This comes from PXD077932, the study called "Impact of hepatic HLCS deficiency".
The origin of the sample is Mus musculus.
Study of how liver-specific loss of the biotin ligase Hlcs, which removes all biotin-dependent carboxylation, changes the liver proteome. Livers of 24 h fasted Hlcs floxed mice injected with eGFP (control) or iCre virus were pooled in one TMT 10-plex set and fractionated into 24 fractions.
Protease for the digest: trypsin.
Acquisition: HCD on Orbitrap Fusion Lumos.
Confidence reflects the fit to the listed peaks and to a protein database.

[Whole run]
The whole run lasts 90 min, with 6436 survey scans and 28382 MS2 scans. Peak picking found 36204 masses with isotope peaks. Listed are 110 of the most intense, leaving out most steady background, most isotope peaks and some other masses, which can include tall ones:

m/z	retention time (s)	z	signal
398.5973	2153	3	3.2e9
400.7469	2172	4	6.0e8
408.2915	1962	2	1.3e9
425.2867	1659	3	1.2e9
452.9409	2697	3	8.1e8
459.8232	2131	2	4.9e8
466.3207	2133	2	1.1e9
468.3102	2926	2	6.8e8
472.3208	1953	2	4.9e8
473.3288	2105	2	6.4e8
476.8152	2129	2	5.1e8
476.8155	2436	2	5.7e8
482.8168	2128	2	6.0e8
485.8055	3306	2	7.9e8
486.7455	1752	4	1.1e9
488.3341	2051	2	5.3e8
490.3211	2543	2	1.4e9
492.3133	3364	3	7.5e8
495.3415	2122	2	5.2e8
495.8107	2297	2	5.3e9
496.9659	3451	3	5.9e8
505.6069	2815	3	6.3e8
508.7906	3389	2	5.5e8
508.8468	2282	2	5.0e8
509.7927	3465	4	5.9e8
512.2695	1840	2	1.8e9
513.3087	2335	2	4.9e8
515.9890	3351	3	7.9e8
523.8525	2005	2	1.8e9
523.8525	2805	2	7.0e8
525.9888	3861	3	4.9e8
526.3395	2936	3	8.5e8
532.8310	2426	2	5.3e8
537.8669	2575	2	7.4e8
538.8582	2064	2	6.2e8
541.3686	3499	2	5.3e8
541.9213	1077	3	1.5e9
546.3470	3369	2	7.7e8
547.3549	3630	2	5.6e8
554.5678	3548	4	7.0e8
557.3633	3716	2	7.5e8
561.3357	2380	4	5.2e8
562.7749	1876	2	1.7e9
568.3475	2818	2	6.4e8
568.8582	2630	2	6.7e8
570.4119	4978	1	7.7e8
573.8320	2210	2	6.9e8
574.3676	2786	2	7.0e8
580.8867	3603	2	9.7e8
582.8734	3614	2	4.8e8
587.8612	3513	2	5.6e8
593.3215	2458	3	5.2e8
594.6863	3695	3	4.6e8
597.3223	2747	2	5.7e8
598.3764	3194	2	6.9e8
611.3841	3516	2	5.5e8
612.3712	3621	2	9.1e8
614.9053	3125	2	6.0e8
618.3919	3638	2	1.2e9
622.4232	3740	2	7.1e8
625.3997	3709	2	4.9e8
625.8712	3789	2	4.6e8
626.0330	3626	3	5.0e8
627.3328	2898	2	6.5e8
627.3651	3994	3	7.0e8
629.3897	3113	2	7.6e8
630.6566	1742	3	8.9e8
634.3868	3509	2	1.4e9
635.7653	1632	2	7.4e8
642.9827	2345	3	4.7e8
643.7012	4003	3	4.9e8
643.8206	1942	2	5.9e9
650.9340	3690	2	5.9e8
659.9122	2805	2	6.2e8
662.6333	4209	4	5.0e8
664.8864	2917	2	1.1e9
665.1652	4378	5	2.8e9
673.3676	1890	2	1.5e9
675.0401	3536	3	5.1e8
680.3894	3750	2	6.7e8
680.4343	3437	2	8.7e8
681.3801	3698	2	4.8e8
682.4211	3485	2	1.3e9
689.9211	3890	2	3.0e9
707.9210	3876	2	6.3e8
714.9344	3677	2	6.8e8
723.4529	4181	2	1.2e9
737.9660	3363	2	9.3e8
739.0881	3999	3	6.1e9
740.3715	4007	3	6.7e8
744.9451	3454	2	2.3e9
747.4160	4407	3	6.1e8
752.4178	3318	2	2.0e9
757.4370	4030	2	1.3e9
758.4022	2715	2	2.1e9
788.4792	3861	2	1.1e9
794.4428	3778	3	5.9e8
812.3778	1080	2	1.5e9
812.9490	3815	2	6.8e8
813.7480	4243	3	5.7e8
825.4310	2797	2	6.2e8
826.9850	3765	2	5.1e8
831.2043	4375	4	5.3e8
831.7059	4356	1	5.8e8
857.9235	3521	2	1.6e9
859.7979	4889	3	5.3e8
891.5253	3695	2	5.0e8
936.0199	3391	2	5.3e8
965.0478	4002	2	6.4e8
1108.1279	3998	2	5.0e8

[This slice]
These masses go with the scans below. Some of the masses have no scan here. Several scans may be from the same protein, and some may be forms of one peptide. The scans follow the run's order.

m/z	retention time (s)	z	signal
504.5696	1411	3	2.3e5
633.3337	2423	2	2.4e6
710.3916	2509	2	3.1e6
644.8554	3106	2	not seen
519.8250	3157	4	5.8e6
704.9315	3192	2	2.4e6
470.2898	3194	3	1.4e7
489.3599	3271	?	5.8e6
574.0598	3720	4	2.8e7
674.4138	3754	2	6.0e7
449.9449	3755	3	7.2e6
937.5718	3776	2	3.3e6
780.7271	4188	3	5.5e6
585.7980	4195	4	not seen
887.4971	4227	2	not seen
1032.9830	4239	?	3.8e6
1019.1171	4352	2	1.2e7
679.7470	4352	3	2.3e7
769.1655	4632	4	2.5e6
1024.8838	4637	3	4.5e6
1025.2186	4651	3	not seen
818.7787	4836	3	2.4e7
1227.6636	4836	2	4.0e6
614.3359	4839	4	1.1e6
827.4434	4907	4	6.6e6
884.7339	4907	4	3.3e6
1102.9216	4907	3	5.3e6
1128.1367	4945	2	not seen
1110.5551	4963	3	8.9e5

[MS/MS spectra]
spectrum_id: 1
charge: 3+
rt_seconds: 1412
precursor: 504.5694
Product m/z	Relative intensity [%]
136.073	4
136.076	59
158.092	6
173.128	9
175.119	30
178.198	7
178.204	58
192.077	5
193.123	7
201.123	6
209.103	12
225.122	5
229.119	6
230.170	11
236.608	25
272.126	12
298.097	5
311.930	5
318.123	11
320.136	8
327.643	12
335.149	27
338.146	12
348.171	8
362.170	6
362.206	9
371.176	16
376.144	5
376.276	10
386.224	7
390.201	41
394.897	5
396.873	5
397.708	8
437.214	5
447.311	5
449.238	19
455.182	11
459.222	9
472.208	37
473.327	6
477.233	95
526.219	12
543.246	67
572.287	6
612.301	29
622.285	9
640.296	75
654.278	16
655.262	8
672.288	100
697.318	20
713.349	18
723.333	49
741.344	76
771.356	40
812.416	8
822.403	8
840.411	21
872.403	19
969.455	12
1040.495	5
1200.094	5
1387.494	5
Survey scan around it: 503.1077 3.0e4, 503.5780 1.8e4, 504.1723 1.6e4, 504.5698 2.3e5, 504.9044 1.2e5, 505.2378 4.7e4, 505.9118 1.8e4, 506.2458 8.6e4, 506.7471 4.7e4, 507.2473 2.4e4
Rank 1: (+229.16)-C(+57.02)SYTVEAHC(+57.02)R
Probability: 0.99
From: Beta-2-glycoprotein 1 (Apoh, Q01339)
Assigned peaks: 175.119 (y1), 335.149 (y2), 472.208 (y3), 236.608 (y3 2+), 543.246 (y4), 272.126 (y4 2+), 672.288 (y5), 771.356 (y6), 872.403 (y7), 390.201 (b1), 477.233 (b2), 640.296 (b3), 741.344 (b4), 840.411 (b5), 969.455 (b6), 1040.495 (b7), 158.092 (y1-NH3), 318.123 (y2-NH3), 455.182 (y3-NH3), 526.219 (y4-NH3), 654.278 (y5-H2O), 655.262 (y5-NH3), 327.643 (y5-H2O 2+), 459.222 (b2-H2O), 622.285 (b3-H2O), 723.333 (b4-H2O), 822.403 (b5-H2O), 362.206 (a1), 449.238 (a2), 612.301 (a3), 713.349 (a4), 812.416 (a5), 173.128 (int. TV-CO), 201.123 (int. TV), 209.103 (int. AH), 229.119 (int. VE), 298.097 (int. HC(+57.02)), 320.136 (int. EAH-H2O), 338.146 (int. EAH), 437.214 (int. VEAH), 136.076 (imm Y), 230.170 (intact tag)

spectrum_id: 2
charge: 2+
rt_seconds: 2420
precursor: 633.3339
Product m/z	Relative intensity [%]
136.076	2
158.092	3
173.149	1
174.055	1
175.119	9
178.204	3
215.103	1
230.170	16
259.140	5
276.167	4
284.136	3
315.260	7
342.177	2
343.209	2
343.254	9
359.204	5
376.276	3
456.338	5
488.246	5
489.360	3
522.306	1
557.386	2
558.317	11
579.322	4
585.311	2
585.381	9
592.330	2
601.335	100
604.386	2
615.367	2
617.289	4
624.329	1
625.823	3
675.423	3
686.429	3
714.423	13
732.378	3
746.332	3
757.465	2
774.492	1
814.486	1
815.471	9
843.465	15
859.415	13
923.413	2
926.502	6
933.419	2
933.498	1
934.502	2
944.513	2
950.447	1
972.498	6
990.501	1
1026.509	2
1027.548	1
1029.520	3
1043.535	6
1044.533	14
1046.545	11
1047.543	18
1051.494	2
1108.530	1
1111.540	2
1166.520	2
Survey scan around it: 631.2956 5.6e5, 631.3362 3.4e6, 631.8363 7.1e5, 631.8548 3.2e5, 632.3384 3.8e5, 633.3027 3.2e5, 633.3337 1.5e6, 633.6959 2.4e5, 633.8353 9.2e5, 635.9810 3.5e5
Rank 1: (+229.16)-ILEEEM(+15.99)TR
Probability: 0.99
From: Phosphatidylcholine translocator ABCB4 (Abcb4, P21440)
Assigned peaks: 175.119 (y1), 276.167 (y2), 923.413 (y7), 343.254 (b1), 456.338 (b2), 585.381 (b3), 714.423 (b4), 843.465 (b5), 990.501 (b6), 158.092 (y1-NH3), 259.140 (y2-NH3), 359.204 (y3-CH4SO), 488.246 (y4-CH4SO), 617.289 (y5-CH4SO), 746.332 (y6-CH4SO), 859.415 (y7-CH4SO), 926.502 (b6-CH4SO), 972.498 (b6-H2O), 1027.548 (b7-CH4SO), 315.260 (a1), 557.386 (a3), 686.429 (a4), 815.471 (a5), 601.335 (precursor-CH4SO 2+), 624.329 (precursor-H2O 2+), 230.170 (intact tag)

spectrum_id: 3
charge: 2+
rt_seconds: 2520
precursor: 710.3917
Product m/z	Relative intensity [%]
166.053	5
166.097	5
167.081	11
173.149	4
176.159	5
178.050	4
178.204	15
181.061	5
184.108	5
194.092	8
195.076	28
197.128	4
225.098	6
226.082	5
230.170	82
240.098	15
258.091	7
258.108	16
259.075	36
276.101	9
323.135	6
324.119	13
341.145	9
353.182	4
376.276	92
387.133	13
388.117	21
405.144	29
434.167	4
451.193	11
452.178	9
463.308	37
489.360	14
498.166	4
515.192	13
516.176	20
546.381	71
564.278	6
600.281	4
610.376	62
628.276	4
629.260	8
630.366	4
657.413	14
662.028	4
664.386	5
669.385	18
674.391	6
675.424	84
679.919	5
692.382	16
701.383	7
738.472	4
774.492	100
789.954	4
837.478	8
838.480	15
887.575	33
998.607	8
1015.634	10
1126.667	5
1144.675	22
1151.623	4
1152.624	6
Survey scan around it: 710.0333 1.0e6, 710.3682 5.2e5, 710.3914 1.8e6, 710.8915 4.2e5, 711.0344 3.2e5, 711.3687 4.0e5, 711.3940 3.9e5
Rank 1: QM(+15.99)EQIVEGIK(+229.16)
Probability: 0.99
From: Coiled-coil domain-containing protein 93 (Ccdc93, Q7TQK5)
Assigned peaks: 376.276 (y1), 489.360 (y2), 546.381 (y3), 675.424 (y4), 774.492 (y5), 887.575 (y6), 1015.634 (y7), 1144.675 (y8), 276.101 (b2), 405.144 (b3), 657.413 (y4-H2O), 998.607 (y7-NH3), 1126.667 (y8-H2O), 258.091 (b2-H2O), 259.075 (b2-NH3), 341.145 (b3-CH4SO), 387.133 (b3-H2O), 388.117 (b3-NH3), 515.192 (b4-H2O), 516.176 (b4-NH3), 628.276 (b5-H2O), 629.260 (b5-NH3), 701.383 (precursor-H2O 2+), 240.098 (int. EQ-H2O), 258.108 (int. EQ), 230.170 (intact tag)

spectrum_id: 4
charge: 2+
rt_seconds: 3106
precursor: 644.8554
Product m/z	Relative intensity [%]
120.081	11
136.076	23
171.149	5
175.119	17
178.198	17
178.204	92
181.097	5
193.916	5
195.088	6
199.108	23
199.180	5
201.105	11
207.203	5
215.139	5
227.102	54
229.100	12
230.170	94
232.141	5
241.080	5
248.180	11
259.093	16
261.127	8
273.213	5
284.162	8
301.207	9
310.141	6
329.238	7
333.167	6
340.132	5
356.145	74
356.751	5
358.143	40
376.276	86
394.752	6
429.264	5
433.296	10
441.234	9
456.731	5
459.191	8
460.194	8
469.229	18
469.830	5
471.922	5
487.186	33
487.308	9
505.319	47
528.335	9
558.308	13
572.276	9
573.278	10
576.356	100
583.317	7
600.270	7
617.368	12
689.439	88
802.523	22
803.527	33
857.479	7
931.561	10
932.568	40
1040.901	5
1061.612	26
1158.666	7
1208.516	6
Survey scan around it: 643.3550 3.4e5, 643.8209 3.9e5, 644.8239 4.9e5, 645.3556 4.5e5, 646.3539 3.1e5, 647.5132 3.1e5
Rank 1: MPEEILAEK(+229.16)
Probability: 0.99
From: Carboxylesterase 1E (Ces1e, Q64176)
Assigned peaks: 376.276 (y1), 505.319 (y2), 576.356 (y3), 689.439 (y4), 802.523 (y5), 931.561 (y6), 229.100 (b2), 358.143 (b3), 487.186 (b4), 600.270 (b5), 487.308 (y2-H2O), 340.132 (b3-H2O), 201.105 (a2), 459.191 (a4), 572.276 (a5), 356.145 (int. PEE), 469.229 (int. PEEI), 230.170 (intact tag)

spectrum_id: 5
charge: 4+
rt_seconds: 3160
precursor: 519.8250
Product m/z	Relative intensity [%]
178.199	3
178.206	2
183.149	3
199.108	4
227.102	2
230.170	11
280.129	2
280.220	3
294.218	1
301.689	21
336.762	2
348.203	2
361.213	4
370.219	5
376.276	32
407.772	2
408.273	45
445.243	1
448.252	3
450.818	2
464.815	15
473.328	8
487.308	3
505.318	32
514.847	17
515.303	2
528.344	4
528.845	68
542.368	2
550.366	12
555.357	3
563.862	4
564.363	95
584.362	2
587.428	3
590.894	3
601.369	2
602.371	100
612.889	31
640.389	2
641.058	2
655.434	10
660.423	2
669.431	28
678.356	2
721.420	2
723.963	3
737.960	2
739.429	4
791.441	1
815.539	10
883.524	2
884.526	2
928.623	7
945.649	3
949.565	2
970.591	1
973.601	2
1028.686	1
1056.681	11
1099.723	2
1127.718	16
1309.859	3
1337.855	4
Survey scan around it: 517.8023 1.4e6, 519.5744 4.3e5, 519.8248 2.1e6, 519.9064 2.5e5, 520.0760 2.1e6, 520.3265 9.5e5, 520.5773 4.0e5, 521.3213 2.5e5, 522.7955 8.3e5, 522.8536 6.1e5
Rank 1: (+229.16)-K(+229.16)LDIQAPLHPEK(+229.16)
Probability: 0.99
From: Mitochondrial disaggregase (Clpb, Q60649)
Assigned peaks: 376.276 (y1), 505.318 (y2), 602.371 (y3), 301.689 (y3 2+), 739.429 (y4), 370.219 (y4 2+), 949.565 (y6), 587.428 (b1), 294.218 (b1 2+), 815.539 (b3), 408.273 (b3 2+), 928.623 (b4), 464.815 (b4 2+), 1056.681 (b5), 528.845 (b5 2+), 1127.718 (b6), 564.363 (b6 2+), 612.889 (b7 2+), 1337.855 (b8), 669.431 (b8 2+), 737.960 (b9 2+), 487.308 (y2-H2O), 584.362 (y3-H2O), 721.420 (y4-H2O), 361.213 (y4-H2O 2+), 555.357 (b6-H2O 2+), 660.423 (b8-H2O 2+), 1028.686 (a5), 1099.723 (a6), 1309.859 (a8), 199.108 (int. PE-CO), 227.102 (int. PE), 348.203 (int. PLH), 230.170 (intact tag)

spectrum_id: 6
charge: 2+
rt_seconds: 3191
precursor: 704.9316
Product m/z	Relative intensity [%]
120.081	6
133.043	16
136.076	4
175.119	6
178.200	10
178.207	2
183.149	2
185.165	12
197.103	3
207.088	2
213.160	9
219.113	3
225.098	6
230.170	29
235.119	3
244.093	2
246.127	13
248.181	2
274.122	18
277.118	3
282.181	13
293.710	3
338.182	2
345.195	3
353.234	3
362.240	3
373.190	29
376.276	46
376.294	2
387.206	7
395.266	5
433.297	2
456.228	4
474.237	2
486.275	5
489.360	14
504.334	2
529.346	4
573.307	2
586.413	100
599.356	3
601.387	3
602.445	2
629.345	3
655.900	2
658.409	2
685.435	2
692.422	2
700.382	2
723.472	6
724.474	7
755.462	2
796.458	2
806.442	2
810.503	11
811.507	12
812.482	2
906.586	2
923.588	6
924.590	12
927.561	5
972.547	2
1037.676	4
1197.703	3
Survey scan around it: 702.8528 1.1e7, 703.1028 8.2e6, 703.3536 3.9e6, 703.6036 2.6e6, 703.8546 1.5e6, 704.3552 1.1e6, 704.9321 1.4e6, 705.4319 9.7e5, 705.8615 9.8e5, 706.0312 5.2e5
Rank 1: VIC(+57.02)ILSHPIK(+229.16)
Probability: 0.99
From: Rab GDP dissociation inhibitor beta (Gdi2, Q61598)
Assigned peaks: 376.276 (y1), 489.360 (y2), 586.413 (y3), 723.472 (y4), 810.503 (y5), 923.588 (y6), 213.160 (b2), 373.190 (b3), 486.275 (b4), 599.356 (b5), 185.165 (a2), 345.195 (a3), 197.103 (int. SH-CO), 207.088 (int. SH-H2O), 225.098 (int. SH), 235.119 (int. HP), 246.127 (int. IC(+57.02)-CO), 274.122 (int. IC(+57.02)), 338.182 (int. LSH), 387.206 (int. IC(+57.02)I), 474.237 (int. C(+57.02)ILS), 133.043 (imm C(cam)), 230.170 (intact tag)

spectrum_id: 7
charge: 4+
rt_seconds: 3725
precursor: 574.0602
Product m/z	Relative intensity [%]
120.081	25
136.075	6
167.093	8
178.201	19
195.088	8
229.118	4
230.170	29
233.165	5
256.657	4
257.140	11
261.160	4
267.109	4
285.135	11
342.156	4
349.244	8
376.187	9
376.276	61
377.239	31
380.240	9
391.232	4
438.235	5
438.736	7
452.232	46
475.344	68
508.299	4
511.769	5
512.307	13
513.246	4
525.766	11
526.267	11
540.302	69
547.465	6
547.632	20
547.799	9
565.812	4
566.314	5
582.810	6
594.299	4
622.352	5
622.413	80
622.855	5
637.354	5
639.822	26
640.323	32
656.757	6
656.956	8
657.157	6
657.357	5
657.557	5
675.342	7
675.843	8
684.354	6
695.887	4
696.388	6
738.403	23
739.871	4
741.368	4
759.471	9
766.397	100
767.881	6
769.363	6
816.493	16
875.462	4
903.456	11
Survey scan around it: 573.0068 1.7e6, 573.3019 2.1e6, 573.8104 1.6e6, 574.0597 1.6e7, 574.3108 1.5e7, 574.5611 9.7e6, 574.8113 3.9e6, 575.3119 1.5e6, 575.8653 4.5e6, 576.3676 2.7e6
Rank 1: (+229.16)-FYPEHFLDAQGHFVK(+229.16)
Probability: 0.99
From: Cytochrome P450 2D26 (Cyp2d26, Q8CIM7)
Assigned peaks: 376.276 (y1), 475.344 (y2), 622.413 (y3), 759.471 (y4), 380.240 (y4 2+), 816.493 (y5), 508.299 (y7 2+), 565.812 (y8 2+), 622.352 (y9 2+), 695.887 (y10 2+), 377.239 (b1), 540.302 (b2), 637.354 (b3), 766.397 (b4), 903.456 (b5), 452.232 (b5 2+), 525.766 (b6 2+), 639.822 (b8 2+), 675.342 (b9 2+), 767.881 (b11 2+), 349.244 (a1), 512.307 (a2), 738.403 (a4), 875.462 (a5), 167.093 (int. GH-CO), 195.088 (int. GH), 229.118 (int. LD), 233.165 (int. FL-CO), 257.140 (int. HF-CO), 261.160 (int. FL), 267.109 (int. EH), 285.135 (int. HF), 342.156 (int. GHF), 376.187 (int. FLD), 513.246 (int. HFLD), 120.081 (imm F), 136.075 (imm Y), 230.170 (intact tag), 526.267 (b6 2+ M+1), 566.314 (y8 2+ M+1), 622.855 (y9 2+ M+1), 640.323 (b8 2+ M+1), 675.843 (b9 2+ M+1), 696.388 (y10 2+ M+1)

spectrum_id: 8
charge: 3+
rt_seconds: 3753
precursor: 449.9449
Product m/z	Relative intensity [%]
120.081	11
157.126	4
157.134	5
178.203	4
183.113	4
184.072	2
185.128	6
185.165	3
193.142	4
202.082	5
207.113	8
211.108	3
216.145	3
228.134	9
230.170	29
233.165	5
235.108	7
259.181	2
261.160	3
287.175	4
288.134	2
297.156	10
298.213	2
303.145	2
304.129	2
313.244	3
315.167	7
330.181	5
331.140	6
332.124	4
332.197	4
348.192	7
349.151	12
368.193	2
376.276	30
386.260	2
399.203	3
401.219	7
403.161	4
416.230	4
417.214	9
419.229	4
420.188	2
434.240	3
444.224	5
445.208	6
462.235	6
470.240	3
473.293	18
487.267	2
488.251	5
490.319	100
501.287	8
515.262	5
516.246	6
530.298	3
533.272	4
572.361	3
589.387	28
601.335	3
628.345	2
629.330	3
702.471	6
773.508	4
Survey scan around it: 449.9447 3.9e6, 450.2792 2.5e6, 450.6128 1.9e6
Rank 1: LNSFIALVNK(+229.16)
Probability: 0.99
From: Cytochrome P450 2D26 (Cyp2d26, Q8CIM7)
Assigned peaks: 376.276 (y1), 490.319 (y2), 589.387 (y3), 702.471 (y4), 773.508 (y5), 228.134 (b2), 315.167 (b3), 462.235 (b4), 473.293 (y2-NH3), 572.361 (y3-NH3), 211.108 (b2-NH3), 297.156 (b3-H2O), 444.224 (b4-H2O), 445.208 (b4-NH3), 628.345 (b6-H2O), 629.330 (b6-NH3), 434.240 (a4), 157.134 (int. IA-CO), 184.072 (int. NS-H2O), 185.128 (int. IA), 202.082 (int. NS), 207.113 (int. SF-CO), 233.165 (int. FI-CO), 235.108 (int. SF), 261.160 (int. FI), 298.213 (int. IAL), 330.181 (int. SFI-H2O), 331.140 (int. NSF-H2O), 332.197 (int. FIA), 348.192 (int. SFI), 349.151 (int. NSF), 419.229 (int. SFIA), 120.081 (imm F), 230.170 (intact tag)

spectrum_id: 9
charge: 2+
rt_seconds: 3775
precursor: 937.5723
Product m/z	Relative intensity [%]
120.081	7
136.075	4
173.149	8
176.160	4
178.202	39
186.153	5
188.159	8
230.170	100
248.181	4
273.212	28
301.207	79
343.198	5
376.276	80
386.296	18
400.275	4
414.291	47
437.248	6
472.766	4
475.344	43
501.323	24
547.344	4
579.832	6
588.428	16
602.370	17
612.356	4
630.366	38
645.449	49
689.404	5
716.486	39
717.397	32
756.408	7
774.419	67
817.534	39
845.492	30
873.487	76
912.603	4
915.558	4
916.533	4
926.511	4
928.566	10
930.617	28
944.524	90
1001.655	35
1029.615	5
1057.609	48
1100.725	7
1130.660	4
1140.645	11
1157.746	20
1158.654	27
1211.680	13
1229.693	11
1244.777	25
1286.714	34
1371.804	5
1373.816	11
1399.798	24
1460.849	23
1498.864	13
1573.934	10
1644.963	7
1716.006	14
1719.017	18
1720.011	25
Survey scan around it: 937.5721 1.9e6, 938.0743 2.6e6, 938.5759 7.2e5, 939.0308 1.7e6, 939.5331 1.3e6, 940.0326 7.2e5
Rank 1: (+229.16)-AISESGVALTAGLVK(+229.16)
Probability: 0.99
From: Carboxylesterase 1E (Ces1e, Q64176)
Assigned peaks: 376.276 (y1), 475.344 (y2), 588.428 (y3), 645.449 (y4), 716.486 (y5), 817.534 (y6), 930.617 (y7), 1001.655 (y8), 1100.725 (y9), 1157.746 (y10), 1244.777 (y11), 1373.816 (y12), 1460.849 (y13), 1573.934 (y14), 301.207 (b1), 414.291 (b2), 501.323 (b3), 630.366 (b4), 717.397 (b5), 774.419 (b6), 873.487 (b7), 944.524 (b8), 1057.609 (b9), 1158.654 (b10), 1229.693 (b11), 1286.714 (b12), 1399.798 (b13), 1498.864 (b14), 912.603 (y7-H2O), 612.356 (b4-H2O), 756.408 (b6-H2O), 926.511 (b8-H2O), 1140.645 (b10-H2O), 1211.680 (b11-H2O), 273.212 (a1), 386.296 (a2), 602.370 (a4), 689.404 (a5), 845.492 (a7), 916.533 (a8), 1029.615 (a9), 1130.660 (a10), 1371.804 (a13), 928.566 (precursor-H2O 2+), 343.198 (int. LTAG), 230.170 (intact tag)

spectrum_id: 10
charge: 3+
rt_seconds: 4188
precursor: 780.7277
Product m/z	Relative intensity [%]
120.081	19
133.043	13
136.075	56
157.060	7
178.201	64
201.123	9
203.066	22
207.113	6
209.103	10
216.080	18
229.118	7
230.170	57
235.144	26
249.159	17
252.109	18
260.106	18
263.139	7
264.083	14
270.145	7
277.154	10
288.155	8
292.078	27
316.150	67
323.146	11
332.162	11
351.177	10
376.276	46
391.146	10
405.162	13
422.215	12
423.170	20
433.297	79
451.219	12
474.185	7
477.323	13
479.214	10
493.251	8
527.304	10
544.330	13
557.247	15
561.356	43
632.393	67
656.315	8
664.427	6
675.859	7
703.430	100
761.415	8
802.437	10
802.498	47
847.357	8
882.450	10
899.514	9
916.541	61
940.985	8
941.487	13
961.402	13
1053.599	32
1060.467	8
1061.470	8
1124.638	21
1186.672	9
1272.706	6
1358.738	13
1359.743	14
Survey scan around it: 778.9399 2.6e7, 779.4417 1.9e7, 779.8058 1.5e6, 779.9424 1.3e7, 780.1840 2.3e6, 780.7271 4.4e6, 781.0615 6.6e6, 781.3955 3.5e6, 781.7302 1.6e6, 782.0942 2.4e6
Rank 1: SDIYVC(+57.02)MISFAHNVAAQGK(+229.16)
Probability: 0.99
From: Rab GDP dissociation inhibitor beta (Gdi2, Q61598)
Assigned peaks: 376.276 (y1), 433.297 (y2), 561.356 (y3), 632.393 (y4), 703.430 (y5), 802.498 (y6), 916.541 (y7), 1053.599 (y8), 527.304 (y8 2+), 1124.638 (y9), 1358.738 (y11), 203.066 (b2), 316.150 (b3), 479.214 (b4), 544.330 (y3-NH3), 899.514 (y7-NH3), 288.155 (a3), 451.219 (a4), 201.123 (int. IS), 209.103 (int. AH), 229.118 (int. DI), 235.144 (int. YV-CO), 249.159 (int. IY-CO), 252.109 (int. HN), 260.106 (int. VC(+57.02)), 263.139 (int. YV), 264.083 (int. C(+57.02)M-CO), 277.154 (int. IY), 292.078 (int. C(+57.02)M), 323.146 (int. AHN), 332.162 (int. MIS), 351.177 (int. HNV), 391.146 (int. VC(+57.02)M), 405.162 (int. C(+57.02)MI), 422.215 (int. AHNV), 423.170 (int. YVC(+57.02)), 120.081 (imm F), 133.043 (imm C(cam)), 136.075 (imm Y), 230.170 (intact tag), 1359.743 (y11 M+1)

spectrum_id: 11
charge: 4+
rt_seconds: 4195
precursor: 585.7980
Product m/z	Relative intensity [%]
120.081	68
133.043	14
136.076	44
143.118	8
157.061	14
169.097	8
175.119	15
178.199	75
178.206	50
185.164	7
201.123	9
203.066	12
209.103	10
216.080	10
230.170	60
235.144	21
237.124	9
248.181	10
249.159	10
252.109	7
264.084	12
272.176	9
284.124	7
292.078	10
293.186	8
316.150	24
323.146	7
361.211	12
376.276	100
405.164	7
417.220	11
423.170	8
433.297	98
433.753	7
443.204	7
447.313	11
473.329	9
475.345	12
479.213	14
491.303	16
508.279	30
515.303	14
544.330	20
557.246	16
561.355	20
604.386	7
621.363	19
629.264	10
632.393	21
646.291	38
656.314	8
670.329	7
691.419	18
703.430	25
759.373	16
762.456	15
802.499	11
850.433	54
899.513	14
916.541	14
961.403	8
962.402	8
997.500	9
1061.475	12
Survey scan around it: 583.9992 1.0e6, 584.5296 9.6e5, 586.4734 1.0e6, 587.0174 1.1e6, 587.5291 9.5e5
The same neutral mass as scan 10, in a different charge state and at about the same time. Shared peaks include scan 10's b4, y1, y2, y3, y4, y5, y6 and y7.
Rank 1: SDIYVC(+57.02)MISFAHNVAAQGK(+229.16)
Probability: 0.99
From: Rab GDP dissociation inhibitor beta (Gdi2, Q61598)
Assigned peaks: 376.276 (y1), 433.297 (y2), 561.355 (y3), 632.393 (y4), 703.430 (y5), 802.499 (y6), 916.541 (y7), 203.066 (b2), 316.150 (b3), 479.213 (b4), 544.330 (y3-NH3), 899.513 (y7-NH3), 323.146 (int. AHN), 405.164 (int. C(+57.02)MI), 423.170 (int. YVC(+57.02)), 443.204 (int. SFAH), 120.081 (imm F), 133.043 (imm C(cam)), 136.076 (imm Y), 230.170 (intact tag)

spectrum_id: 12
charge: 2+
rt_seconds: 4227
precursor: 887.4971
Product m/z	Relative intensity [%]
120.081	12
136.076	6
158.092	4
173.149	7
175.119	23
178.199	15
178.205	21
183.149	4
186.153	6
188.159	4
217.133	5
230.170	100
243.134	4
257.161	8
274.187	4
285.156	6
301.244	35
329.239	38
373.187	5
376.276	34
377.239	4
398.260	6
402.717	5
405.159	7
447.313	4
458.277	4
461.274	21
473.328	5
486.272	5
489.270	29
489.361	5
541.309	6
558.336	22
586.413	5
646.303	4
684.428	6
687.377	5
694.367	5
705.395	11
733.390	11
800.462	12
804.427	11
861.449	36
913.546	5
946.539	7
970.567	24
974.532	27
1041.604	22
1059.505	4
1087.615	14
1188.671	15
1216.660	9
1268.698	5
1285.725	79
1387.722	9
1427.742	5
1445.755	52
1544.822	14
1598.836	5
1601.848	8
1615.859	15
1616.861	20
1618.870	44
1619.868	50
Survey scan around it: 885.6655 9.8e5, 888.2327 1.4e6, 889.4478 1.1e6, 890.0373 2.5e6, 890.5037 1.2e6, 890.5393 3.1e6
Rank 1: (+229.16)-VC(+57.02)PFAGILENGIVR
Probability: 0.99
From: Beta-2-glycoprotein 1 (Apoh, Q01339)
Assigned peaks: 175.119 (y1), 274.187 (y2), 558.336 (y5), 687.377 (y6), 800.462 (y7), 913.546 (y8), 970.567 (y9), 1041.604 (y10), 1188.671 (y11), 1285.725 (y12), 1445.755 (y13), 329.239 (b1), 489.270 (b2), 733.390 (b4), 804.427 (b5), 861.449 (b6), 974.532 (b7), 1087.615 (b8), 1216.660 (b9), 1387.722 (b11), 158.092 (y1-NH3), 257.161 (y2-NH3), 541.309 (y5-NH3), 1268.698 (y12-NH3), 1427.742 (y13-H2O), 301.244 (a1), 461.274 (a2), 705.395 (a4), 946.539 (a7), 243.134 (int. LE), 285.156 (int. NGI), 373.187 (int. PFAG), 405.159 (int. C(+57.02)PF), 486.272 (int. PFAGI), 120.081 (imm F), 230.170 (intact tag)

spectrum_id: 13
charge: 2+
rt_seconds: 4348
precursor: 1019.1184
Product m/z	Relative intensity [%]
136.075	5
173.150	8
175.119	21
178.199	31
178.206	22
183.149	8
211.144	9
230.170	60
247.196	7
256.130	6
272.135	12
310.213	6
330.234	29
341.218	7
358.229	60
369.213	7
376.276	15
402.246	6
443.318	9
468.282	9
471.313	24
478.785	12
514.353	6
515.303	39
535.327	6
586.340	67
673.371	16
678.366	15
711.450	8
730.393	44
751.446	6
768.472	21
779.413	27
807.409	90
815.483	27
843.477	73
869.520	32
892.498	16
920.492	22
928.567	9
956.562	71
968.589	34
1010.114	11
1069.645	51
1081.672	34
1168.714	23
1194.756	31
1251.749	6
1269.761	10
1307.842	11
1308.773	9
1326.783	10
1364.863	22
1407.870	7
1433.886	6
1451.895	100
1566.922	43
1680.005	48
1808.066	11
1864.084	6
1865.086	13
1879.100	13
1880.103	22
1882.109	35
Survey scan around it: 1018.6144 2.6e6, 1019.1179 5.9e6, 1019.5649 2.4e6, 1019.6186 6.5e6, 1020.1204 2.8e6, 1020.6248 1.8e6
Rank 1: (+229.16)-QLDSGLLLVTGPLVINR
Probability: 0.99
From: Large ribosomal subunit protein eL6 (Rpl6, P47911)
Assigned peaks: 175.119 (y1), 402.246 (y3), 711.450 (y6), 768.472 (y7), 869.520 (y8), 968.589 (y9), 1081.672 (y10), 1194.756 (y11), 1307.842 (y12), 1364.863 (y13), 1451.895 (y14), 1566.922 (y15), 1680.005 (y16), 358.229 (b1), 471.313 (b2), 586.340 (b3), 673.371 (b4), 730.393 (b5), 843.477 (b6), 956.562 (b7), 1069.645 (b8), 1168.714 (b9), 1269.761 (b10), 1326.783 (b11), 272.135 (y2-NH3), 751.446 (y7-NH3), 1433.886 (y14-H2O), 1251.749 (b10-H2O), 1308.773 (b11-H2O), 330.234 (a1), 443.318 (a2), 815.483 (a6), 928.567 (a7), 1010.114 (precursor-H2O 2+), 183.149 (int. PL-CO), 211.144 (int. PL), 256.130 (int. TGP), 310.213 (int. PLV), 369.213 (int. TGPL), 230.170 (intact tag)

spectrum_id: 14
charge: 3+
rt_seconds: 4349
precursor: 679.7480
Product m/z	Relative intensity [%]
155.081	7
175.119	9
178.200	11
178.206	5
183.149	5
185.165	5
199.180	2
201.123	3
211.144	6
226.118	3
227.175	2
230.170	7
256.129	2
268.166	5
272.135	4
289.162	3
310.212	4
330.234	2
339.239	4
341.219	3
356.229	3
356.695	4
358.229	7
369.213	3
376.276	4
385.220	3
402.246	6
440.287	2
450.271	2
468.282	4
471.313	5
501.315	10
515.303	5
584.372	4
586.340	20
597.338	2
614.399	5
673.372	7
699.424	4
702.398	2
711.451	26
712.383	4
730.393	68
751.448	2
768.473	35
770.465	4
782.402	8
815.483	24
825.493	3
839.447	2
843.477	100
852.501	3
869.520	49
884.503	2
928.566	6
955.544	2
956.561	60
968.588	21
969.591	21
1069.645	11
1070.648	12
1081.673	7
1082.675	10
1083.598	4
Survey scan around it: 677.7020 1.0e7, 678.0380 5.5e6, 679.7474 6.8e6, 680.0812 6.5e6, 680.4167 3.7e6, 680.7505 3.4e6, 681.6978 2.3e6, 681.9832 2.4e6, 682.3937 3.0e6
The same neutral mass as scan 13, at another charge and at about the same time. Recurring here: that scan's b8, y1, y3, y6, y7, y8, y9 and y10.
Rank 1: (+229.16)-QLDSGLLLVTGPLVINR
Probability: 0.99
From: Large ribosomal subunit protein eL6 (Rpl6, P47911)
Assigned peaks: 175.119 (y1), 289.162 (y2), 402.246 (y3), 501.315 (y4), 614.399 (y5), 711.451 (y6), 356.229 (y6 2+), 768.473 (y7), 869.520 (y8), 968.588 (y9), 1081.673 (y10), 358.229 (b1), 471.313 (b2), 586.340 (b3), 673.372 (b4), 730.393 (b5), 843.477 (b6), 956.561 (b7), 1069.645 (b8), 272.135 (y2-NH3), 385.220 (y3-NH3), 751.448 (y7-NH3), 852.501 (y8-NH3), 712.383 (b5-H2O), 330.234 (a1), 702.398 (a5), 815.483 (a6), 928.566 (a7), 155.081 (int. GP), 183.149 (int. PL-CO), 199.180 (int. LL-CO), 201.123 (int. VT), 211.144 (int. PL), 227.175 (int. LL), 256.129 (int. TGP), 268.166 (int. GPL), 310.212 (int. PLV), 369.213 (int. TGPL), 440.287 (int. LVIN), 230.170 (intact tag), 969.591 (y9 M+1), 1070.648 (b8 M+1)

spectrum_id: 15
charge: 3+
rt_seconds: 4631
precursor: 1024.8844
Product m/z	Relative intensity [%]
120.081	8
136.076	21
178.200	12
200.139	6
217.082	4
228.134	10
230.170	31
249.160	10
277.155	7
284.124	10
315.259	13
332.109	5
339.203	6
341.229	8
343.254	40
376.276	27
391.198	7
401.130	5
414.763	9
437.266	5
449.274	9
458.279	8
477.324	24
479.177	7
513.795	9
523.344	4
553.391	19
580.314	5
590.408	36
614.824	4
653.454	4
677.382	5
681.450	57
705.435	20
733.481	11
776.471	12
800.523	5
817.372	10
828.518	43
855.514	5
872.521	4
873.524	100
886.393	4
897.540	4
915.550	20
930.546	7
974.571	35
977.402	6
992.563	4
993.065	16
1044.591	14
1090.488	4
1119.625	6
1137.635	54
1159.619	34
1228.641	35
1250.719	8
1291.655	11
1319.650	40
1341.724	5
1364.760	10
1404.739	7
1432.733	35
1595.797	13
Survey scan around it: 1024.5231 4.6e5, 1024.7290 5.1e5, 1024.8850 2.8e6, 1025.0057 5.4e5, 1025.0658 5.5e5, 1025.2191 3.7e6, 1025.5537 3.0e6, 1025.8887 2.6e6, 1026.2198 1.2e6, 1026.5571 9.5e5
Rank 1: (+229.16)-IPLQFSEDC(+57.02)LYLNIYTPADLTK(+229.16)
Probability: 0.99
From: Carboxylesterase 1E (Ces1e, Q64176) (or a close relative)
Assigned peaks: 376.276 (y1), 477.324 (y2), 590.408 (y3), 705.435 (y4), 776.471 (y5), 873.524 (y6), 437.266 (y6 2+), 974.571 (y7), 1137.635 (y8), 1250.719 (y9), 1364.760 (y10), 343.254 (b1), 553.391 (b3), 681.450 (b4), 828.518 (b5), 915.550 (b6), 1044.591 (b7), 1159.619 (b8), 1319.650 (b9), 1432.733 (b10), 1595.797 (b11), 855.514 (y6-H2O), 1119.625 (y8-H2O), 897.540 (b6-H2O), 315.259 (a1), 653.454 (a4), 800.523 (a5), 1291.655 (a9), 1404.739 (a10), 200.139 (int. LN-CO), 217.082 (int. SE), 228.134 (int. LN), 249.160 (int. LY-CO), 277.155 (int. LY), 284.124 (int. PAD), 332.109 (int. SED), 339.203 (int. PLQ), 391.198 (int. YLN), 479.177 (int. FSED), 120.081 (imm F), 136.076 (imm Y), 230.170 (intact tag)

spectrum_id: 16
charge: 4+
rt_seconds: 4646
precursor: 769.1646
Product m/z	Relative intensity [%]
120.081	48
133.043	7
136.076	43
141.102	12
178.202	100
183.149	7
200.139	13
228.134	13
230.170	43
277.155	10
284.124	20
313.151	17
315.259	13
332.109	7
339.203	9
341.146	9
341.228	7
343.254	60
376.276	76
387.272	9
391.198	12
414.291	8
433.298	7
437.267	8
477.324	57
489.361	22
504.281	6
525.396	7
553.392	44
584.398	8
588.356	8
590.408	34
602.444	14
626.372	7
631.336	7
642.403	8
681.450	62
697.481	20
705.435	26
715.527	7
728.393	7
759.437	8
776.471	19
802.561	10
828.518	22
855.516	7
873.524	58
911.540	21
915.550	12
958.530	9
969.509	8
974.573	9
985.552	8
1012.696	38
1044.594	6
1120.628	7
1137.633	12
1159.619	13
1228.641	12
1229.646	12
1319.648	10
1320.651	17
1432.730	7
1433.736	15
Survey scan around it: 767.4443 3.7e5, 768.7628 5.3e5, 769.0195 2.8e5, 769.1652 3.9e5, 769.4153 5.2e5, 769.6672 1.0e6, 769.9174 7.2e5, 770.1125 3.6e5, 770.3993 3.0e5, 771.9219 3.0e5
Rank 1: (+229.16)-IPLQFSEDC(+57.02)LYLNIYTPADLTK(+229.16) picked at isotope +1
Probability: 0.98
From: Carboxylesterase 1E (Ces1e, Q64176) (or a close relative)
Assigned peaks: 376.276 (y1), 477.324 (y2), 590.408 (y3), 705.435 (y4), 776.471 (y5), 873.524 (y6), 437.267 (y6 2+), 974.573 (y7), 1137.633 (y8), 343.254 (b1), 553.392 (b3), 681.450 (b4), 828.518 (b5), 915.550 (b6), 1044.594 (b7), 1159.619 (b8), 1319.648 (b9), 1432.730 (b10), 855.516 (y6-H2O), 315.259 (a1), 525.396 (a3), 200.139 (int. LN-CO), 228.134 (int. LN), 277.155 (int. LY), 284.124 (int. PAD), 332.109 (int. SED), 339.203 (int. PLQ), 391.198 (int. YLN), 504.281 (int. LYLN), 120.081 (imm F), 133.043 (imm C(cam)), 136.076 (imm Y), 230.170 (intact tag), 1320.651 (b9 M+1), 1433.736 (b10 M+1)

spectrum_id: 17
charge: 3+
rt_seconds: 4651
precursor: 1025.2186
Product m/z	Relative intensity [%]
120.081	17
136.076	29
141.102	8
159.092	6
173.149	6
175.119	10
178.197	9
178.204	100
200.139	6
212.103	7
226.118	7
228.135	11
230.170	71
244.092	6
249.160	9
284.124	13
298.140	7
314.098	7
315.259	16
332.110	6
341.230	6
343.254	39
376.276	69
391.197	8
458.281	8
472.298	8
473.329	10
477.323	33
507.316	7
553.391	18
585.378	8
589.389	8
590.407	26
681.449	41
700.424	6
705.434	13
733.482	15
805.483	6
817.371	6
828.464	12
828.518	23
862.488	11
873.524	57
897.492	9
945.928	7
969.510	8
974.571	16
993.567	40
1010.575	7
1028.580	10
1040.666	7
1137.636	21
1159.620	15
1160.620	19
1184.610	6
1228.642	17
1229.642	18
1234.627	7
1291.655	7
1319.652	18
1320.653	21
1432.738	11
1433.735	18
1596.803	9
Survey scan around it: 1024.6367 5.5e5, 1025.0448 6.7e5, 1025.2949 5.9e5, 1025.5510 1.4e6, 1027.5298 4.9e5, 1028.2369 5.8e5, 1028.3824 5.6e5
Rank 1: (+229.16)-IPLQFSEDC(+57.02)LYLNIYTPADLTK(+229.16) picked at isotope +1
Probability: 0.99
From: Carboxylesterase 1E (Ces1e, Q64176) (or a close relative)
Assigned peaks: 376.276 (y1), 477.323 (y2), 590.407 (y3), 705.434 (y4), 873.524 (y6), 974.571 (y7), 1137.636 (y8), 343.254 (b1), 553.391 (b3), 681.449 (b4), 828.518 (b5), 1159.620 (b8), 1319.652 (b9), 1432.738 (b10), 315.259 (a1), 1291.655 (a9), 200.139 (int. LN-CO), 228.135 (int. LN), 284.124 (int. PAD), 314.098 (int. SED-H2O), 332.110 (int. SED), 391.197 (int. YLN), 120.081 (imm F), 136.076 (imm Y), 230.170 (intact tag), 1160.620 (b8 M+1), 1320.653 (b9 M+1), 1433.735 (b10 M+1)

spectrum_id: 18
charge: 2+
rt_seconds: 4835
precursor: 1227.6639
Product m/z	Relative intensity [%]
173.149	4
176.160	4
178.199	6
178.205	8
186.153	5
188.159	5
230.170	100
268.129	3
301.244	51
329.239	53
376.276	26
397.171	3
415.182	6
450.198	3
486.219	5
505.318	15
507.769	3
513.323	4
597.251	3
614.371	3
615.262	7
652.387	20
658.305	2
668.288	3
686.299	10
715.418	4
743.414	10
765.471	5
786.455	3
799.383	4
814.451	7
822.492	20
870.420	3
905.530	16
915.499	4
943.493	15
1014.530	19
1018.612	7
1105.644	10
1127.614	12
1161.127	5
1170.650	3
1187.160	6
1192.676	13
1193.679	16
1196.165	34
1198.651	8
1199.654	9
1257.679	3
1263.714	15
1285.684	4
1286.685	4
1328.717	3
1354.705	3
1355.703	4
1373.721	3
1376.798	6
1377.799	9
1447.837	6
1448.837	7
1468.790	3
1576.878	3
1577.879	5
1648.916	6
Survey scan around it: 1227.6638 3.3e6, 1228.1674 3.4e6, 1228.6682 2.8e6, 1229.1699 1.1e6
Rank 1: (+229.16)-VPSTEAEALASSLM(+15.99)GLFEK(+229.16)
Probability: 0.99
From: Rab GDP dissociation inhibitor beta (Gdi2, Q61598)
Assigned peaks: 376.276 (y1), 505.318 (y2), 652.387 (y3), 765.471 (y4), 822.492 (y5), 329.239 (b1), 513.323 (b3), 614.371 (b4), 743.414 (b5), 814.451 (b6), 943.493 (b7), 1014.530 (b8), 1127.614 (b9), 1198.651 (b10), 1285.684 (b11), 905.530 (y6-CH4SO), 1018.612 (y7-CH4SO), 1105.644 (y8-CH4SO), 1192.676 (y9-CH4SO), 1263.714 (y10-CH4SO), 1376.798 (y11-CH4SO), 1447.837 (y12-CH4SO), 1576.878 (y13-CH4SO), 1354.705 (b12-H2O), 301.244 (a1), 715.418 (a5), 786.455 (a6), 915.499 (a7), 1170.650 (a10), 415.182 (int. PSTE), 486.219 (int. PSTEA), 615.262 (int. PSTEAE), 230.170 (intact tag), 1193.679 (y9-CH4SO M+1), 1199.654 (b10 M+1), 1286.685 (b11 M+1), 1355.703 (b12-H2O M+1), 1377.799 (y11-CH4SO M+1), 1448.837 (y12-CH4SO M+1)

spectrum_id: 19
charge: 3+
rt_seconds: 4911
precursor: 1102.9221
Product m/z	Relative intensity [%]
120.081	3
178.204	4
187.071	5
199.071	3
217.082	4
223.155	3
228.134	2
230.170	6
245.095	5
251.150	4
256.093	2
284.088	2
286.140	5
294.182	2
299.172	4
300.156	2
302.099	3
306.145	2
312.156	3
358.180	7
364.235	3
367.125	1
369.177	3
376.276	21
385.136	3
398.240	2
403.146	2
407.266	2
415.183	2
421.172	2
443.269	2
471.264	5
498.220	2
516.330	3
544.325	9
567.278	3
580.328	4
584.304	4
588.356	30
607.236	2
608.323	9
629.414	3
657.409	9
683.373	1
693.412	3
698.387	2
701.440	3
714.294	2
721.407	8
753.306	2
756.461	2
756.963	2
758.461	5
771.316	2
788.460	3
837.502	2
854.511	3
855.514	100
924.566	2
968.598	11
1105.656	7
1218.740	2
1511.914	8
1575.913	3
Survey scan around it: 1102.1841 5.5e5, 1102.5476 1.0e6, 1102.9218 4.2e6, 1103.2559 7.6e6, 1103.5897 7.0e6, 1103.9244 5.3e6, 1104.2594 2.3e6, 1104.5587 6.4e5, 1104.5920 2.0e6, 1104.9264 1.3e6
Rank 1: ESLGEDTGFVGEVLNAIPM(+15.99)LLHIPGLPDK(+229.16)
Probability: 0.90
From: Cytochrome P450 2D26 (Cyp2d26, Q8CIM7)
Assigned peaks: 376.276 (y1), 588.356 (y3), 701.440 (y4), 758.461 (y5), 855.514 (y6), 968.598 (y7), 1105.656 (y8), 1218.740 (y9), 1575.913 (y12), 788.460 (y12 2+), 217.082 (b2), 837.502 (y6-H2O), 544.325 (y8-H2O 2+), 657.409 (y10-H2O 2+), 1511.914 (y12-CH4SO), 756.461 (y12-CH4SO 2+), 199.071 (b2-H2O), 312.156 (b3-H2O), 369.177 (b4-H2O), 498.220 (b5-H2O), 714.294 (b7-H2O), 771.316 (b8-H2O), 187.071 (int. GE), 223.155 (int. LH-CO), 228.134 (int. LN), 245.095 (int. PM(+15.99)), 251.150 (int. LH), 284.088 (int. GED-H2O), 286.140 (int. VGE), 299.172 (int. LNA), 300.156 (int. LGE), 302.099 (int. GED), 306.145 (int. TGF), 358.180 (int. IPM(+15.99)), 364.235 (int. LLH), 398.240 (int. VLNA), 403.146 (int. GEDT), 415.183 (int. LGED), 421.172 (int. DTGF), 471.264 (int. IPM(+15.99)L), 608.323 (int. PM(+15.99)LLH), 721.407 (int. PM(+15.99)LLHI), 120.081 (imm F), 230.170 (intact tag), 756.963 (y12-CH4SO 2+ M+1)

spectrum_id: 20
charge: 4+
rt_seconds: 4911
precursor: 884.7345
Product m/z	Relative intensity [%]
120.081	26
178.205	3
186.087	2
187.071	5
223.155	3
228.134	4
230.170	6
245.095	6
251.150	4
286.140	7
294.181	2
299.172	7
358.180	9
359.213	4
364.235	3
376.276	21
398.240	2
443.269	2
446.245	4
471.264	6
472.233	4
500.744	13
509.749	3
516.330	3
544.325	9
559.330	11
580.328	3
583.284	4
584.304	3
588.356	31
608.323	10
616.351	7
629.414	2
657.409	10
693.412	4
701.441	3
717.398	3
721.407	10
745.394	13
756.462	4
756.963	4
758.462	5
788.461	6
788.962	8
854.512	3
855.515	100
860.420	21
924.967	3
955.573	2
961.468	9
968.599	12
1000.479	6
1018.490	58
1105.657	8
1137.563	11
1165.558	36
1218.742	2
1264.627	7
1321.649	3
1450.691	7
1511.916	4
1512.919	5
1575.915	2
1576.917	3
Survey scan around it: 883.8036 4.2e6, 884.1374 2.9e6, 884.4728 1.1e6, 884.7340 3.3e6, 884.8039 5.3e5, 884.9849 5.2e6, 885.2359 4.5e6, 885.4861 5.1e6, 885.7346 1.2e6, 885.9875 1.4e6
Against scan 19, this peptide measures about 229.16 Da heavier. Shared peaks include scan 19's y4, y5, y6, y7, y8, y9, y12 and y12 2+. Shifted by that mass: scan 19's b2 to 446.245.
Rank 1: (+229.16)-ESLGEDTGFVGEVLNAIPM(+15.99)LLHIPGLPDK(+229.16)
Probability: 0.99
From: Cytochrome P450 2D26 (Cyp2d26, Q8CIM7)
Assigned peaks: 376.276 (y1), 588.356 (y3), 701.441 (y4), 758.462 (y5), 855.515 (y6), 968.599 (y7), 1105.657 (y8), 1218.742 (y9), 1575.915 (y12), 788.461 (y12 2+), 359.213 (b1), 446.245 (b2), 559.330 (b3), 616.351 (b4), 745.394 (b5), 860.420 (b6), 961.468 (b7), 1018.490 (b8), 1165.558 (b9), 1264.627 (b10), 1321.649 (b11), 1450.691 (b12), 544.325 (y8-H2O 2+), 657.409 (y10-H2O 2+), 1511.916 (y12-CH4SO), 756.462 (y12-CH4SO 2+), 1000.479 (b8-H2O), 717.398 (a5), 1137.563 (a9), 186.087 (int. NA), 187.071 (int. GE), 223.155 (int. LH-CO), 228.134 (int. LN), 245.095 (int. PM(+15.99)), 251.150 (int. LH), 286.140 (int. VGE), 299.172 (int. LNA), 358.180 (int. IPM(+15.99)), 364.235 (int. LLH), 398.240 (int. VLNA), 471.264 (int. IPM(+15.99)L), 608.323 (int. PM(+15.99)LLH), 721.407 (int. PM(+15.99)LLHI), 120.081 (imm F), 230.170 (intact tag), 756.963 (y12-CH4SO 2+ M+1), 788.962 (y12 2+ M+1), 1512.919 (y12-CH4SO M+1), 1576.917 (y12 M+1)

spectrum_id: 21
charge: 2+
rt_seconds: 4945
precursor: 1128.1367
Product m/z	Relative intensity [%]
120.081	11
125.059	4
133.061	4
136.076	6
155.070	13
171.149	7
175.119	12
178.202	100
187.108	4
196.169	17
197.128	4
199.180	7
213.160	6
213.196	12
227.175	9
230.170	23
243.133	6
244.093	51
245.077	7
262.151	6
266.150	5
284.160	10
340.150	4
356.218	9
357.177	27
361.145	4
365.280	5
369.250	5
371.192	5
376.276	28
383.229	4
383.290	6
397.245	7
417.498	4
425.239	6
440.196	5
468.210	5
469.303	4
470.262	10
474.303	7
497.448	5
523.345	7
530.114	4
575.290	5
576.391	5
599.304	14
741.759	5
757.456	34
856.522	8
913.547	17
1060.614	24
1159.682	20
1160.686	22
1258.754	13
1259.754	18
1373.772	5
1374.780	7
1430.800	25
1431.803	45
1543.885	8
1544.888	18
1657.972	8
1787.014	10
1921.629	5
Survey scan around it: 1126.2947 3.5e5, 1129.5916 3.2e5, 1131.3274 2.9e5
Rank 1: DQLLELIGDVVFGVPSVIVSR
Probability: 0.99
From: Carboxylesterase 1E (Ces1e, Q64176)
Assigned peaks: 175.119 (y1), 262.151 (y2), 474.303 (y4), 757.456 (y7), 856.522 (y8), 913.547 (y9), 1060.614 (y10), 1159.682 (y11), 1258.754 (y12), 1373.772 (y13), 1430.800 (y14), 1543.885 (y15), 244.093 (b2), 357.177 (b3), 470.262 (b4), 599.304 (b5), 340.150 (b3-NH3), 266.150 (int. VPS-H2O), 284.160 (int. VPS), 356.218 (int. LLE), 371.192 (int. GDVV), 383.229 (int. VPSV), 397.245 (int. PSVI), 469.303 (int. LLEL), 120.081 (imm F), 1160.686 (y11 M+1), 1259.754 (y12 M+1), 1374.780 (y13 M+1)

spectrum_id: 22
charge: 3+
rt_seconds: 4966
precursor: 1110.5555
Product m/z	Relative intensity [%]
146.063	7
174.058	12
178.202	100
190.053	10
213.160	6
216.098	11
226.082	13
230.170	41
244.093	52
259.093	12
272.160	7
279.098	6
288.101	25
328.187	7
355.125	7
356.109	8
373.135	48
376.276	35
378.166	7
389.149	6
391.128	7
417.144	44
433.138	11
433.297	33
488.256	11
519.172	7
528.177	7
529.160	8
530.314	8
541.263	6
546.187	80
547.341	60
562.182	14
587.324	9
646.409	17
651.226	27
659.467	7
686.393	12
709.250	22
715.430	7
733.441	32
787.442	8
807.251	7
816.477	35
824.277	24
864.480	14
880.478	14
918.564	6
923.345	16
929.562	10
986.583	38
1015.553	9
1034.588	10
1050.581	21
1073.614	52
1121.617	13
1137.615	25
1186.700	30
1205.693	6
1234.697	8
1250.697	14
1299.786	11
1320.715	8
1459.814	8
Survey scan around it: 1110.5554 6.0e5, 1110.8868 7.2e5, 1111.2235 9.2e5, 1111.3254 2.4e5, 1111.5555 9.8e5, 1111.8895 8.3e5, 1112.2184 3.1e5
Rank 1: (+42.01)-MNEEYDVIVLGTGLTEC(+57.02)ILSGIM(+15.99)SVNGK(+229.16)
Probability: 0.99
From: Rab GDP dissociation inhibitor beta (Gdi2, Q61598)
Assigned peaks: 376.276 (y1), 433.297 (y2), 547.341 (y3), 646.409 (y4), 733.441 (y5), 880.478 (y6), 1050.581 (y8), 1137.615 (y9), 1250.697 (y10), 174.058 (b1), 288.101 (b2), 417.144 (b3), 546.187 (b4), 709.250 (b5), 824.277 (b6), 923.345 (b7), 530.314 (y3-NH3), 715.430 (y5-H2O), 816.477 (y6-CH4SO), 929.562 (y7-CH4SO), 986.583 (y8-CH4SO), 1073.614 (y9-CH4SO), 1186.700 (y10-CH4SO), 1299.786 (y11-CH4SO), 1459.814 (y12-CH4SO), 528.177 (b4-H2O), 529.160 (b4-NH3), 807.251 (b6-NH3), 146.063 (a1), 389.149 (a3), 213.160 (int. VI), 216.098 (int. GTG), 226.082 (int. NE-H2O), 244.093 (int. NE), 259.093 (int. EE), 272.160 (int. LGT), 279.098 (int. YD), 328.187 (int. DVI), 355.125 (int. NEE-H2O), 373.135 (int. NEE), 378.166 (int. YDV), 391.128 (int. TEC(+57.02)), 230.170 (intact tag)

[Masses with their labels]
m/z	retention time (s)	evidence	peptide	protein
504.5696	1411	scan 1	(+229.16)-C(+57.02)SYTVEAHC(+57.02)R	Apoh
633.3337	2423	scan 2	(+229.16)-ILEEEM(+15.99)TR	Abcb4
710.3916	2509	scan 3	QM(+15.99)EQIVEGIK(+229.16)	Ccdc93
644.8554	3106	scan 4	MPEEILAEK(+229.16)	Ces1e
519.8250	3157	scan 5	(+229.16)-K(+229.16)LDIQAPLHPEK(+229.16)	Clpb
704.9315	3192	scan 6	VIC(+57.02)ILSHPIK(+229.16)	Gdi2
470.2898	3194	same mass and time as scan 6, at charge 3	VIC(+57.02)ILSHPIK(+229.16)	Gdi2
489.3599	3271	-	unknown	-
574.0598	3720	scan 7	(+229.16)-FYPEHFLDAQGHFVK(+229.16)	Cyp2d26
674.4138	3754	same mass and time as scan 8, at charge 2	LNSFIALVNK(+229.16)	Cyp2d26
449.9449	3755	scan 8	LNSFIALVNK(+229.16)	Cyp2d26
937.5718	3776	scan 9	(+229.16)-AISESGVALTAGLVK(+229.16)	Ces1e
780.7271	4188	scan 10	SDIYVC(+57.02)MISFAHNVAAQGK(+229.16)	Gdi2
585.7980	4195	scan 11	SDIYVC(+57.02)MISFAHNVAAQGK(+229.16)	Gdi2
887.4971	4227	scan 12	(+229.16)-VC(+57.02)PFAGILENGIVR	Apoh
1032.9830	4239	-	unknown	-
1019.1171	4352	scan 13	(+229.16)-QLDSGLLLVTGPLVINR	Rpl6
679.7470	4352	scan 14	(+229.16)-QLDSGLLLVTGPLVINR	Rpl6
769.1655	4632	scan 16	(+229.16)-IPLQFSEDC(+57.02)LYLNIYTPADLTK(+229.16) picked at isotope +1	Ces1e (or a close relative)
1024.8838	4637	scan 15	(+229.16)-IPLQFSEDC(+57.02)LYLNIYTPADLTK(+229.16)	Ces1e (or a close relative)
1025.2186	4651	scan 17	(+229.16)-IPLQFSEDC(+57.02)LYLNIYTPADLTK(+229.16) picked at isotope +1	Ces1e (or a close relative)
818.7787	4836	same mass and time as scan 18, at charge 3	(+229.16)-VPSTEAEALASSLM(+15.99)GLFEK(+229.16)	Gdi2
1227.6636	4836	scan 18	(+229.16)-VPSTEAEALASSLM(+15.99)GLFEK(+229.16)	Gdi2
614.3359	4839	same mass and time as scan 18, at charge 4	(+229.16)-VPSTEAEALASSLM(+15.99)GLFEK(+229.16)	Gdi2
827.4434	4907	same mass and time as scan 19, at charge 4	ESLGEDTGFVGEVLNAIPM(+15.99)LLHIPGLPDK(+229.16)	Cyp2d26
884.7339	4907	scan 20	(+229.16)-ESLGEDTGFVGEVLNAIPM(+15.99)LLHIPGLPDK(+229.16)	Cyp2d26
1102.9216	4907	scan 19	ESLGEDTGFVGEVLNAIPM(+15.99)LLHIPGLPDK(+229.16)	Cyp2d26
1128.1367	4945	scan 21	DQLLELIGDVVFGVPSVIVSR	Ces1e
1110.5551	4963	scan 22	(+42.01)-MNEEYDVIVLGTGLTEC(+57.02)ILSGIM(+15.99)SVNGK(+229.16)	Gdi2

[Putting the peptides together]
- Scans 1 and 12: 2 peptides of Beta-2-glycoprotein 1 (Apoh, Q01339). These scans cover residues 83-96 and 307-316 of its 345 residues.
- Scans 4, 9, 15, 16, 17 and 21: 4 peptides of Carboxylesterase 1E (Ces1e, Q64176). These scans cover residues 109-130, 244-258, 331-339 and 414-434 of its 562 residues. 1 of the peptides could also come from a close relative.
- Scans 6, 10, 11, 18 and 22: 4 peptides of Rab GDP dissociation inhibitor beta (Gdi2, Q61598). These scans cover residues 1-28, 119-137, 300-309 and 330-348 of its 445 residues.
- Scans 7, 8, 19 and 20: 3 peptides of Cytochrome P450 2D26 (Cyp2d26, Q8CIM7). These scans cover residues 214-242, 247-256 and 418-432 of its 500 residues.